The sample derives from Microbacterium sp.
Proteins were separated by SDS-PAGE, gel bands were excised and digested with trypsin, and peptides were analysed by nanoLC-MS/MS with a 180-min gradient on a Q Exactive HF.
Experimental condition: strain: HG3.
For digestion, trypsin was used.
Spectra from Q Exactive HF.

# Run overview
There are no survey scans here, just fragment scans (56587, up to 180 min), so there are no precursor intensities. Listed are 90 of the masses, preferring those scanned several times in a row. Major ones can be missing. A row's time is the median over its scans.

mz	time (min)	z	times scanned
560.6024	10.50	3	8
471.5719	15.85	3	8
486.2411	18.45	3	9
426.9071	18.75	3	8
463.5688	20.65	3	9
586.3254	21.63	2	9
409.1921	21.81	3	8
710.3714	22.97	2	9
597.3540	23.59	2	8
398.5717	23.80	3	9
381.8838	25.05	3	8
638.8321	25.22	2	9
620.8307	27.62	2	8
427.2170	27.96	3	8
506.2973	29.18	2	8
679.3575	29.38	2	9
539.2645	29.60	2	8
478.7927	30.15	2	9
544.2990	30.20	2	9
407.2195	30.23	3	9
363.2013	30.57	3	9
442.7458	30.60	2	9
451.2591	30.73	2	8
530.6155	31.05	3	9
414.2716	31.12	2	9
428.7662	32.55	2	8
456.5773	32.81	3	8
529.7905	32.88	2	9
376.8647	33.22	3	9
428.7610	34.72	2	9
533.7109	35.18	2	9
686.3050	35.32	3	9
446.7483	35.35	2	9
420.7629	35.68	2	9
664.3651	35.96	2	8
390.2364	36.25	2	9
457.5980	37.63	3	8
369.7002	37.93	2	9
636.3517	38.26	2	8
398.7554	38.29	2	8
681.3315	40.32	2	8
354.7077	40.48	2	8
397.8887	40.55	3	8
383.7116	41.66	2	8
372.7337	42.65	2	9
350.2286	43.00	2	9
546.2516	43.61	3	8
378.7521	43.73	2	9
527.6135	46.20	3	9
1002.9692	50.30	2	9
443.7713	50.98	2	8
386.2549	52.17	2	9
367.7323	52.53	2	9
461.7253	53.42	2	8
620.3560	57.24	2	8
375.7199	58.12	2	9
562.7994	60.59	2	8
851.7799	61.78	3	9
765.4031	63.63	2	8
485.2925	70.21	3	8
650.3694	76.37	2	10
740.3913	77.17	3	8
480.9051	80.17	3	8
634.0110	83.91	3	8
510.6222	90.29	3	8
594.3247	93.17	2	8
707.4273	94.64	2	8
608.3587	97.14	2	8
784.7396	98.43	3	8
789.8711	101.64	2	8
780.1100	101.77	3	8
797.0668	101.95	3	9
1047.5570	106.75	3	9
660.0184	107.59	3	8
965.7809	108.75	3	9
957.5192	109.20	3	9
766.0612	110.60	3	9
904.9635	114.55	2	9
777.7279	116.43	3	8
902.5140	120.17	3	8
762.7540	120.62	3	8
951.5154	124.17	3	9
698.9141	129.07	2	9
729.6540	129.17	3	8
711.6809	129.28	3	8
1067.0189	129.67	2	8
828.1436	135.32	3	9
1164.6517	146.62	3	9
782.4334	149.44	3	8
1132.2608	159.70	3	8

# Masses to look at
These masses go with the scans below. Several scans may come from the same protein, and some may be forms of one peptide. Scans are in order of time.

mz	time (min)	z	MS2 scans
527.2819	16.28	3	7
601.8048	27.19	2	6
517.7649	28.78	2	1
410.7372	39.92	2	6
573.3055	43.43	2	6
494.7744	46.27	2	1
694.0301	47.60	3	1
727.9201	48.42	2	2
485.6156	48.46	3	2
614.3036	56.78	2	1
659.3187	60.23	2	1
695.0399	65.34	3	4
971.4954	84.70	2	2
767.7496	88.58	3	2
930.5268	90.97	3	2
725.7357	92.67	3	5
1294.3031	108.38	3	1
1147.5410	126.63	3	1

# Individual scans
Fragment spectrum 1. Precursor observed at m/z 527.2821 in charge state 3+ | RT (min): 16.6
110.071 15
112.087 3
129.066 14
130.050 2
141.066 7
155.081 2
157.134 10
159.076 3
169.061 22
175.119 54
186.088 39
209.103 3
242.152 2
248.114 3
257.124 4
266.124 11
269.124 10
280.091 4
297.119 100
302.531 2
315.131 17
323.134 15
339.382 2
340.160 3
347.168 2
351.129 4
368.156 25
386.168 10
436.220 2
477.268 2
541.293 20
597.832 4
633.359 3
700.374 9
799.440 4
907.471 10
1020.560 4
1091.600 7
Rank 1: EGQAIGAHVTLRGDR
Estimated confidence: very likely
Alternatives: none in contention
Protein: 50S ribosomal protein L5 (rplE, A0ACD4B3S2, Microbacterium maritypicum)
Ions assigned: [(110.071, "H immonium"), (112.087, "R-NH3 immonium"), (129.066, "GA internal"), (159.076, "a2"), (169.061, "b2-H2O"), (175.119, "y1"), (186.088, "GQ internal"), (209.103, "AH internal"), (242.152, "AIG internal"), (257.124, "GQA internal"), (266.124, "GAH internal"), (297.119, "b3-H2O"), (315.131, "b3"), (347.168, "y3"), (368.156, "b4-H2O"), (386.168, "b4"), (477.268, "y8++"), (541.293, "y10++"), (597.832, "y11++"), (633.359, "y12++"), (700.374, "y6-NH3"), (799.440, "y7-NH3")]

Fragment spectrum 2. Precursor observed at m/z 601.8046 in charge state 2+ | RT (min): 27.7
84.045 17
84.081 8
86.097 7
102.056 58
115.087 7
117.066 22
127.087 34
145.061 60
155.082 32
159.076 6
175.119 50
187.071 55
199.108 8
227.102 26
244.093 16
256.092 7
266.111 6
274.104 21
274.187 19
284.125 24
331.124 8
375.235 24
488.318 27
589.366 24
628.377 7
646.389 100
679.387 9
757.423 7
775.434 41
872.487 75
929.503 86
Rank 1: SGEGPEGTLTVR
Estimated confidence: near certain
Alternatives: none in contention
Protein: Beta-ketoacyl-ACP reductase (NMQ05_08155, A0ACD4BAD6, Microbacterium maritypicum)
Ions assigned: [(84.045, "E-H2O immonium"), (86.097, "L/I immonium"), (102.056, "E immonium"), (117.066, "a2"), (127.087, "GP-CO internal"), (145.061, "b2"), (155.082, "GP internal"), (159.076, "GT internal"), (175.119, "y1"), (187.071, "GE internal"), (199.108, "PE-CO internal"), (227.102, "PE internal"), (244.093, "GEG internal"), (256.092, "b3-H2O"), (266.111, "EGP-H2O internal"), (274.104, "b3"), (274.187, "y2"), (284.125, "EGP internal"), (331.124, "b4"), (375.235, "y3"), (488.318, "y4"), (589.366, "y5"), (628.377, "y6-H2O"), (646.389, "y6"), (757.423, "y7-H2O"), (775.434, "y7"), (872.487, "y8"), (929.503, "y9")]

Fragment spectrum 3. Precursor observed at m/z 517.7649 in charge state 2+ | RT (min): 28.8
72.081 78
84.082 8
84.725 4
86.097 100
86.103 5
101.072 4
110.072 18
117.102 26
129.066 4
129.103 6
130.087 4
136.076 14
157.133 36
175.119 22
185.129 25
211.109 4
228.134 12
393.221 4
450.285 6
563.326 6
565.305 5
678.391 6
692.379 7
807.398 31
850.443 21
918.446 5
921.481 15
Rank 1: VQDEAVFAR
Estimated confidence: near certain
Alternatives: none in contention
Ions assigned: [(72.081, "V immonium"), (101.072, "Q immonium"), (175.119, "y1"), (211.109, "b2-NH3"), (228.134, "b2"), (393.221, "y3"), (563.326, "y5"), (692.379, "y6"), (807.398, "y7"), (918.446, "y8-NH3")]
Likely interfering peptide: LAGDLDFKR (2+, m/z 517.79): b2 185.129, y3 450.285, y4 565.305, y5 678.391, y7 850.443, y8 921.481

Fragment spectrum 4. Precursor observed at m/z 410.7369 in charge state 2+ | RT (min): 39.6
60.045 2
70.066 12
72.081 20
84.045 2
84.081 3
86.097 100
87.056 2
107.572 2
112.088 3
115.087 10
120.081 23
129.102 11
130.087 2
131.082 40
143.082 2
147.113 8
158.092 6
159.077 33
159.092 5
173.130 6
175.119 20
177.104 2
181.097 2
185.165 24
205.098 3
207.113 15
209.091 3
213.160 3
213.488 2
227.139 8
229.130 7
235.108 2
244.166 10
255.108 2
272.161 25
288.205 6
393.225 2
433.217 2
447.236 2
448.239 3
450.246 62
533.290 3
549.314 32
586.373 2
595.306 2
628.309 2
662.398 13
Rank 1: SALVGFAR
Estimated confidence: near certain
Alternatives: none in contention
Protein: Beta-ketoacyl-ACP reductase (NMQ05_08155, A0ACD4BAD6, Microbacterium maritypicum)
Ions assigned: [(60.045, "a1"), (72.081, "V immonium"), (86.097, "L/I immonium"), (112.088, "R-NH3 immonium"), (120.081, "F immonium"), (131.082, "a2"), (158.092, "y1-NH3"), (159.077, "b2"), (175.119, "y1"), (177.104, "GF-CO internal"), (185.165, "LV-CO internal"), (205.098, "GF internal"), (213.160, "LV internal"), (229.130, "y2-NH3"), (244.166, "a3"), (272.161, "b3"), (393.225, "y3"), (433.217, "y4-NH3"), (450.246, "y4"), (549.314, "y5"), (662.398, "y6")]

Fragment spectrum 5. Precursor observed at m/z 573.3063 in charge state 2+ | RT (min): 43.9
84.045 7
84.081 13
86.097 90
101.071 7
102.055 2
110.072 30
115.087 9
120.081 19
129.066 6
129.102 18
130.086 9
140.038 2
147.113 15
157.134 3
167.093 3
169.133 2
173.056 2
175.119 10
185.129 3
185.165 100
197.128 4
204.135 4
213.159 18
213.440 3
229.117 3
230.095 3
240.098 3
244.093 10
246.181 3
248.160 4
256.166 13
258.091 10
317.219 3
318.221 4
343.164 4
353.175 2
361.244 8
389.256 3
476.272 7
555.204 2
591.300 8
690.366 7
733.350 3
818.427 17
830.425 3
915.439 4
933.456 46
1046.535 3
Rank 1: VIDGAVDDLTK
Estimated confidence: near certain
Alternatives: none in contention
Protein: a variant or close relative of 50S ribosomal protein L5 (rplE, A0ACD4B3S2, Microbacterium maritypicum)
Ions assigned: [(84.081, "K-NH3 immonium"), (86.097, "L/I immonium"), (101.071, "GA-CO internal"), (129.066, "GA internal"), (129.102, "y1-H2O"), (130.086, "y1-NH3"), (147.113, "y1"), (173.056, "DG internal"), (185.165, "a2"), (213.159, "b2"), (229.117, "ID internal"), (244.093, "DGA internal"), (248.160, "y2"), (343.164, "DGAV internal"), (361.244, "y3"), (476.272, "y4"), (591.300, "y5"), (690.366, "y6"), (818.427, "y8"), (915.439, "y9-H2O"), (933.456, "y9"), (1046.535, "y10")]

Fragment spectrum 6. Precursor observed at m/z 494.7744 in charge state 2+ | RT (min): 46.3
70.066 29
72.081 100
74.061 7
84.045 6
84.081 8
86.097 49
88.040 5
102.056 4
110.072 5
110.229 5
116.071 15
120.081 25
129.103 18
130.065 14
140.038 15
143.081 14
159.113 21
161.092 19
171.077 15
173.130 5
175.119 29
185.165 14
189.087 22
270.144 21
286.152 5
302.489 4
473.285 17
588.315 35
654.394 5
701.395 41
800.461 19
Rank 1: STVLDNLAR
Estimated confidence: near certain
Alternatives: none in contention
Protein: Cardiolipin synthase (cls, A0AAJ6AQ24, Microbacterium maritypicum)
Ions assigned: [(72.081, "V immonium"), (74.061, "T immonium"), (86.097, "L/I immonium"), (88.040, "D immonium"), (161.092, "a2"), (171.077, "b2-H2O"), (175.119, "y1"), (189.087, "b2"), (270.144, "b3-H2O"), (473.285, "y4"), (588.315, "y5"), (701.395, "y6"), (800.461, "y7")]

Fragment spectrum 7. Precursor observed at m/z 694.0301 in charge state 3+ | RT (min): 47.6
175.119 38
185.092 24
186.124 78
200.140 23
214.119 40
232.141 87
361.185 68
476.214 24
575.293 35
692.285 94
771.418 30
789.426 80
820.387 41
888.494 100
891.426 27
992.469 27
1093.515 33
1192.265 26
Rank 1: VRGFDITVVTTAKTDDEGR
Estimated confidence: near certain
Alternatives: none in contention
Protein: 50S ribosomal protein L5 (rplE, A0ACD4B3S2, Microbacterium maritypicum)
Ions assigned: [(175.119, "y1"), (200.140, "AK internal"), (232.141, "y2"), (361.185, "y3"), (476.214, "y4"), (575.293, "b5"), (692.285, "y6"), (771.418, "b7-H2O"), (789.426, "b7"), (820.387, "y7"), (888.494, "b8"), (891.426, "y8"), (992.469, "y9"), (1093.515, "y10")]

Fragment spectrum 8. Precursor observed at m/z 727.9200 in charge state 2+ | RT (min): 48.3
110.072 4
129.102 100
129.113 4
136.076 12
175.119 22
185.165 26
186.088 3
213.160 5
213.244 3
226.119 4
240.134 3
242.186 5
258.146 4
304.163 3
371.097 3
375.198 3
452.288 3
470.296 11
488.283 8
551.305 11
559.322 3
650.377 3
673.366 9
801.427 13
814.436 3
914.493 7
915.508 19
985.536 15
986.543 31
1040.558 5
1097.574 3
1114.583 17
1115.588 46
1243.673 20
Rank 1: VLKEALQNALAER
Estimated confidence: near certain
Alternatives: none in contention
Ions assigned: [(129.113, "R immonium"), (175.119, "y1"), (185.165, "a2"), (213.160, "b2"), (304.163, "y2"), (375.198, "y3"), (452.288, "b4-H2O"), (470.296, "b4"), (488.283, "y4"), (559.322, "y5"), (673.366, "y6"), (801.427, "y7"), (914.493, "y8"), (985.536, "y9"), (1097.574, "y10-NH3"), (1114.583, "y10")]

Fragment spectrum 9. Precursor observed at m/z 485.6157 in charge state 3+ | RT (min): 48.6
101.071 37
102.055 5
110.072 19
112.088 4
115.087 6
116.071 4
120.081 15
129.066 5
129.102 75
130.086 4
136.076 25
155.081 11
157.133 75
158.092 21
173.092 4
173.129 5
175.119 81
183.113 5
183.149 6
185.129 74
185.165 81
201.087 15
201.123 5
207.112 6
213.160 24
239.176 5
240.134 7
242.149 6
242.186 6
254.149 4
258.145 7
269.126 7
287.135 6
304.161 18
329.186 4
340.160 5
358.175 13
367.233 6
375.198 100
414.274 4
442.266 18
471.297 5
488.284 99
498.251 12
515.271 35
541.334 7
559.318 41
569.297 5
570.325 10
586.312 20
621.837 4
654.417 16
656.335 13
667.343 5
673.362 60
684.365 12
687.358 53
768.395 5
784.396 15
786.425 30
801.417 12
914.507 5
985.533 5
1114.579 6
Same neutral mass as scan 8, in a different charge state and at about the same time. Recurring here: scan 8's y3, y4, y5, y6, y7, y8, y9 and y10.
Rank 1: VLKEALQNALAER
Estimated confidence: near certain
Alternatives: none in contention
Ions assigned: [(101.071, "Q immonium"), (102.055, "E immonium"), (112.088, "R-NH3 immonium"), (158.092, "y1-NH3"), (173.092, "EA-CO internal"), (175.119, "y1"), (185.165, "a2"), (201.087, "EA internal"), (213.160, "b2"), (240.134, "KE-H2O internal"), (242.149, "LQ internal"), (242.186, "LK internal"), (258.145, "KE internal"), (287.135, "y2-NH3"), (304.161, "y2"), (358.175, "y3-NH3"), (375.198, "y3"), (442.266, "LKEA internal"), (488.284, "y4"), (541.334, "b5"), (559.318, "y5"), (621.837, "y11++"), (654.417, "b6"), (656.335, "y6-NH3"), (673.362, "y6"), (784.396, "y7-NH3"), (801.417, "y7"), (914.507, "y8"), (985.533, "y9"), (1114.579, "y10")]
Likely interfering peptide: ALVTAPGWR (2+, m/z 485.78): b2 185.129, y4 515.271, y5 586.312, y6 687.358, y7 786.425

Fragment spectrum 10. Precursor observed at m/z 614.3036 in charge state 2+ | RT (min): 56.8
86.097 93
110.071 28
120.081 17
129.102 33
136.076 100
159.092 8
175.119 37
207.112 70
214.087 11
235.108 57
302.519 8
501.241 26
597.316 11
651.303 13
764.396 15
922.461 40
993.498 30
Rank 1: AYASAIAEFER
Estimated confidence: near certain
Alternatives: none in contention
Protein: Zinc-binding alcohol dehydrogenase (MLI01_15610, A0A4Y4B4W2, Microbacterium maritypicum)
Ions assigned: [(86.097, "L/I immonium"), (120.081, "F immonium"), (136.076, "Y immonium"), (175.119, "y1"), (207.112, "a2"), (235.108, "b2"), (651.303, "y5"), (764.396, "y6"), (922.461, "y8"), (993.498, "y9")]

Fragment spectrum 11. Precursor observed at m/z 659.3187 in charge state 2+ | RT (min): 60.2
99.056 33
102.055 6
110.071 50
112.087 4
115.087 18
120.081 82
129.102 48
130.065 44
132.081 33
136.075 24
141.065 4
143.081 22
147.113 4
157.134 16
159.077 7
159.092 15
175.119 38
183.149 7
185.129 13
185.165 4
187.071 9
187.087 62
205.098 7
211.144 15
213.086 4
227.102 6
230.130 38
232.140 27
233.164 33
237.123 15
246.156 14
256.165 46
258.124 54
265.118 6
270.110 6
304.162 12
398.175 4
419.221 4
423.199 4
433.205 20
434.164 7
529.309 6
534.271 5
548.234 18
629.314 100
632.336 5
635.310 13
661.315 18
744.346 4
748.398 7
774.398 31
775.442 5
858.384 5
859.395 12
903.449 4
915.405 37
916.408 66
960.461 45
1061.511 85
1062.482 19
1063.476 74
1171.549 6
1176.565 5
Rank 1: AAIFGNDPNWGR
Estimated confidence: near certain
Alternatives: none in contention
Protein: Arginine biosynthesis bifunctional protein ArgJ (argJ, A0AAJ6AQ81, Microbacterium maritypicum)
Ions assigned: [(112.087, "R-NH3 immonium"), (115.087, "a2"), (120.081, "F immonium"), (143.081, "b2"), (159.092, "W immonium"), (175.119, "y1"), (232.140, "y2"), (256.165, "b3"), (434.164, "FGND internal"), (629.314, "y5"), (744.346, "y6"), (858.384, "y7"), (915.405, "y8"), (1062.482, "y9")]
Likely interfering peptide: AWTGELLDEER (2+, m/z 659.82): b2 258.124, y2 304.162, y3 433.205, y4 548.234, y5 661.315, y6 774.398, y8 960.461, y9 1061.511

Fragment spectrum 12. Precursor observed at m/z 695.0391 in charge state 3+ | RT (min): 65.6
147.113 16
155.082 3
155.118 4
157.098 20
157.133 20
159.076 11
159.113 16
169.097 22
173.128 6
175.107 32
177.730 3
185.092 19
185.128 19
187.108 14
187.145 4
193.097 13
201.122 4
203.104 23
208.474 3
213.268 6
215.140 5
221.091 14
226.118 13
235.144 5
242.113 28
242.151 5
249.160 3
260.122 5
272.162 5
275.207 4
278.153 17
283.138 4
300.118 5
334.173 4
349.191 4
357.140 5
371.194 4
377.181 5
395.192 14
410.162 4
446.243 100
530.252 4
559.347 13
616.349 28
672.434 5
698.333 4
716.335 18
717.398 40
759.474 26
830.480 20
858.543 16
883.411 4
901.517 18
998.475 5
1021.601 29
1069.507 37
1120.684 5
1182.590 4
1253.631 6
Rank 1: SVAYHGTPQGALAITGIPAMK
Estimated confidence: near certain
Alternatives: none in contention
Ions assigned: [(147.113, "y1"), (157.133, "AL-CO internal"), (159.076, "GT internal"), (159.113, "a2"), (169.097, "b2-H2O"), (185.128, "AL internal"), (187.108, "b2"), (187.145, "IT-CO internal"), (215.140, "IT internal"), (226.118, "PQ internal"), (242.151, "GAL internal"), (272.162, "ITG internal"), (278.153, "y2"), (283.138, "PQG internal"), (349.191, "y3"), (446.243, "y4"), (616.349, "y6"), (698.333, "b7-H2O"), (716.335, "b7"), (717.398, "y7"), (830.480, "y8"), (901.517, "y9"), (998.475, "b10"), (1069.507, "b11"), (1182.590, "b12"), (1253.631, "b13")]
Likely interfering peptide: TTGYLAGPSDVYVSLGQVKK (3+, m/z 695.04): b2 203.104, b3 260.122, y2 275.207, y7 759.474, y8 858.543, y9 1021.601

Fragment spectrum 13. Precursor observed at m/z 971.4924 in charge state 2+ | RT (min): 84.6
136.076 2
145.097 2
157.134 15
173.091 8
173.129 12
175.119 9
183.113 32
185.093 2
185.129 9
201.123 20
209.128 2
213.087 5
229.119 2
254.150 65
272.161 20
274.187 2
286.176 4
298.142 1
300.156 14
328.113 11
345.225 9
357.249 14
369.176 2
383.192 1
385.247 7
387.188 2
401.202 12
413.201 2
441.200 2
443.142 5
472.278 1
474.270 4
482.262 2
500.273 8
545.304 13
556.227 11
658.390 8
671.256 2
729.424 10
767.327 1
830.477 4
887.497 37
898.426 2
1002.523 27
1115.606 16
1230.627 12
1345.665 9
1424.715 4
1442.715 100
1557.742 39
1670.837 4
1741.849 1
Rank 1: VTAIDPDDLDGTAIAEAVR
Estimated confidence: near certain
Alternatives: none in contention
Ions assigned: [(145.097, "TA-CO internal"), (157.134, "AI-CO internal"), (173.091, "TA internal"), (173.129, "a2"), (175.119, "y1"), (183.113, "b2-H2O"), (185.093, "DP-CO internal"), (185.129, "AI internal"), (201.123, "b2"), (213.087, "DP internal"), (229.119, "ID internal"), (254.150, "b3-H2O"), (272.161, "b3"), (274.187, "y2"), (286.176, "TAI internal"), (300.156, "AID internal"), (328.113, "DPD internal"), (345.225, "y3"), (357.249, "a4"), (385.247, "b4"), (387.188, "LDGT internal"), (401.202, "TAID internal"), (441.200, "IDPD internal"), (443.142, "DPDD internal"), (472.278, "a5"), (474.270, "y4"), (482.262, "b5-H2O"), (500.273, "b5"), (545.304, "y5"), (556.227, "PDDLD internal"), (658.390, "y6"), (729.424, "y7"), (830.477, "y8"), (887.497, "y9"), (1002.523, "y10"), (1115.606, "y11"), (1230.627, "y12"), (1345.665, "y13"), (1424.715, "y14-H2O"), (1442.715, "y14"), (1557.742, "y15"), (1670.837, "y16"), (1741.849, "y17")]

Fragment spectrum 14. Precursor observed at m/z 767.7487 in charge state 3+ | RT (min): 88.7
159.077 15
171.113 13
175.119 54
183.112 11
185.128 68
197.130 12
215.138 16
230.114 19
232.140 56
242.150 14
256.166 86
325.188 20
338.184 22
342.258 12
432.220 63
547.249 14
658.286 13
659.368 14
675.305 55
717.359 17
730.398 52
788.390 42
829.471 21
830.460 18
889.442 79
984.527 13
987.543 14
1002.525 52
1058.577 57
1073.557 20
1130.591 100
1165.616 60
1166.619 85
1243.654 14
Rank 1: FRGAGVAAVTGALGALTLQDAEGR
Estimated confidence: near certain
Alternatives: none in contention
Ions assigned: [(159.077, "TG internal"), (171.113, "VA internal"), (175.119, "y1"), (185.128, "AL internal"), (197.130, "LT-H2O internal"), (215.138, "LT internal"), (230.114, "TGA internal"), (232.140, "y2"), (242.150, "LQ internal"), (432.220, "y4"), (547.249, "y5"), (658.286, "y6-NH3"), (659.368, "b7"), (675.305, "y6"), (730.398, "b8"), (788.390, "y7"), (829.471, "b9"), (889.442, "y8"), (984.527, "y9-H2O"), (987.543, "b11"), (1002.525, "y9"), (1058.577, "b12"), (1073.557, "y10"), (1130.591, "y11"), (1243.654, "y12")]

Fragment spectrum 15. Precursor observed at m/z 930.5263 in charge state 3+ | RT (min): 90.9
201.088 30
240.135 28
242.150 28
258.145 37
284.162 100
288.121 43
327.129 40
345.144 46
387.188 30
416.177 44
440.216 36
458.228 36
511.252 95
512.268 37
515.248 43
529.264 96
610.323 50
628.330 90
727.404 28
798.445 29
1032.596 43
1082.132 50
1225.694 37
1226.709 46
Rank 1: LGSEAAVVALGAVVNGRPVVVVATNEAAR
Estimated confidence: very likely
Alternatives: none in contention
Ions assigned: [(201.088, "EA internal"), (240.135, "b3-H2O"), (242.150, "AAV internal"), (258.145, "b3"), (288.121, "SEA internal"), (327.129, "TNE-H2O internal"), (345.144, "TNE internal"), (387.188, "b4"), (416.177, "ATNE internal"), (440.216, "b5-H2O"), (458.228, "b5"), (511.252, "b6-H2O"), (529.264, "b6"), (610.323, "b7-H2O"), (628.330, "b7"), (727.404, "b8"), (798.445, "b9"), (1225.694, "y12")]

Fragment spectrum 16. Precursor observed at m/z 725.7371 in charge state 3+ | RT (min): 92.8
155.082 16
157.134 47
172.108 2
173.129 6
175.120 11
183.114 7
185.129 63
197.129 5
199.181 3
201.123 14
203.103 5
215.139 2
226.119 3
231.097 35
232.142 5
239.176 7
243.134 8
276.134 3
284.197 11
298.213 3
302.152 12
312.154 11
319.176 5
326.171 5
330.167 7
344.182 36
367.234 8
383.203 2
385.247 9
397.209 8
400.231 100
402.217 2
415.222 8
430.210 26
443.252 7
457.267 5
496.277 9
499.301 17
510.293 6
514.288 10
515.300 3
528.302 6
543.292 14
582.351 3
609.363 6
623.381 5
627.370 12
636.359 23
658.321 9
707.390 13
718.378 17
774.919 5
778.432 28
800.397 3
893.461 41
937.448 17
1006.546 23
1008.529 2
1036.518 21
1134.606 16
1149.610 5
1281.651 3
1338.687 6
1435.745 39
Rank 1: ALVTELLPGFQIDAAHVPAGR
Estimated confidence: near certain
Alternatives: none in contention
Ions assigned: [(155.082, "PG internal"), (157.134, "a2"), (173.129, "VT-CO internal"), (175.120, "y1"), (183.114, "VT-H2O internal"), (185.129, "b2"), (197.129, "VP internal"), (201.123, "VT internal"), (203.103, "TE-CO internal"), (215.139, "EL-CO internal"), (226.119, "PAG internal"), (231.097, "TE internal"), (232.142, "y2"), (243.134, "EL internal"), (276.134, "FQ internal"), (284.197, "b3"), (302.152, "PGF internal"), (312.154, "VTE-H2O internal"), (326.171, "TEL-H2O internal"), (330.167, "VTE internal"), (344.182, "TEL internal"), (367.234, "b4-H2O"), (383.203, "y4-NH3"), (385.247, "b4"), (400.231, "y4"), (430.210, "PGFQ internal"), (443.252, "LVTE internal"), (457.267, "TELL internal"), (496.277, "b5-H2O"), (499.301, "y5"), (514.288, "b5"), (543.292, "PGFQI internal"), (609.363, "b6-H2O"), (627.370, "b6"), (636.359, "y6"), (658.321, "PGFQID internal"), (707.390, "y7"), (718.378, "y14++"), (774.919, "y15++"), (778.432, "y8"), (893.461, "y9"), (1006.546, "y10"), (1134.606, "y11"), (1338.687, "y13"), (1435.745, "y14")]

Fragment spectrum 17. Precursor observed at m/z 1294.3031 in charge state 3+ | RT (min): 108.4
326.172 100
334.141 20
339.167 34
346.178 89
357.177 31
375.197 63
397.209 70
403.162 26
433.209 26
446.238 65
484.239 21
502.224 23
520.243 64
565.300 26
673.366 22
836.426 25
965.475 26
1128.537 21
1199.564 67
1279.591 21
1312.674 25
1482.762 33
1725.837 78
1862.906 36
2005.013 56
Rank 1: VTYSSPEVASVGVTEEAAVAAHGADAVIAYEYNLAGNGK
Estimated confidence: very likely
Alternatives: none in contention
Ions assigned: [(326.172, "PEV internal"), (346.178, "b3-H2O"), (357.177, "ADAV internal"), (375.197, "y4"), (397.209, "PEVA internal"), (433.209, "b4-H2O"), (446.238, "y5"), (484.239, "PEVAS internal"), (520.243, "b5-H2O"), (673.366, "y7"), (836.426, "y8"), (965.475, "y9"), (1128.537, "y10"), (1199.564, "y11"), (1312.674, "y12"), (1482.762, "y14"), (1725.837, "y17"), (1862.906, "y18"), (2005.013, "y20")]

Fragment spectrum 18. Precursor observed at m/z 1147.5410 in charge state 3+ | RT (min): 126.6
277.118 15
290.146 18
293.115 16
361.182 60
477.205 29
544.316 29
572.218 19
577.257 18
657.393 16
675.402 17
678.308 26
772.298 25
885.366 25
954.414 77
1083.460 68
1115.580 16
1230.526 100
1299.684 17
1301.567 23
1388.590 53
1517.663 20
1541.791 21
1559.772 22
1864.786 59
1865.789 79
Rank 1: none found

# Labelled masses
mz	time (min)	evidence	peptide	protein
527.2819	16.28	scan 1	EGQAIGAHVTLRGDR	rplE
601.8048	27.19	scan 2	SGEGPEGTLTVR	Beta-ketoacyl-ACP reductase (A0ACD4BAD6)
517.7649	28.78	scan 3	VQDEAVFAR	-
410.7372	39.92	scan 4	SALVGFAR	Beta-ketoacyl-ACP reductase (A0ACD4BAD6)
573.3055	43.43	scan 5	VIDGAVDDLTK	a variant or close relative of rplE
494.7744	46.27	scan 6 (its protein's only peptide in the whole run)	STVLDNLAR	cls (rests on one peptide)
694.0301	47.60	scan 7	VRGFDITVVTTAKTDDEGR	rplE
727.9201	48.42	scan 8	VLKEALQNALAER	-
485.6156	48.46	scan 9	VLKEALQNALAER	-
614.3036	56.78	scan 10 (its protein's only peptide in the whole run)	AYASAIAEFER	Zinc-binding alcohol dehydrogenase (A0A4Y4B4W2) (rests on one peptide)
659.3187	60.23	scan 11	AAIFGNDPNWGR	argJ
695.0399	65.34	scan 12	SVAYHGTPQGALAITGIPAMK	-
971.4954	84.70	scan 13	VTAIDPDDLDGTAIAEAVR	-
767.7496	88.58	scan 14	FRGAGVAAVTGALGALTLQDAEGR	-
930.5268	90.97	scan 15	LGSEAAVVALGAVVNGRPVVVVATNEAAR	-
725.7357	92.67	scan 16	ALVTELLPGFQIDAAHVPAGR	-
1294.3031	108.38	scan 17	VTYSSPEVASVGVTEEAAVAAHGADAVIAYEYNLAGNGK	-
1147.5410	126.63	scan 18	not assigned	-

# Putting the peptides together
- Scans 1, 5 and 7: 3 peptides of 50S ribosomal protein L5 (rplE, A0ACD4B3S2, Microbacterium maritypicum) or of its close relatives.
- Scans 2 and 4: 2 peptides of Beta-ketoacyl-ACP reductase (NMQ05_08155, A0ACD4BAD6, Microbacterium maritypicum). These scans cover residues 37-48 and 147-154 of its 236 residues.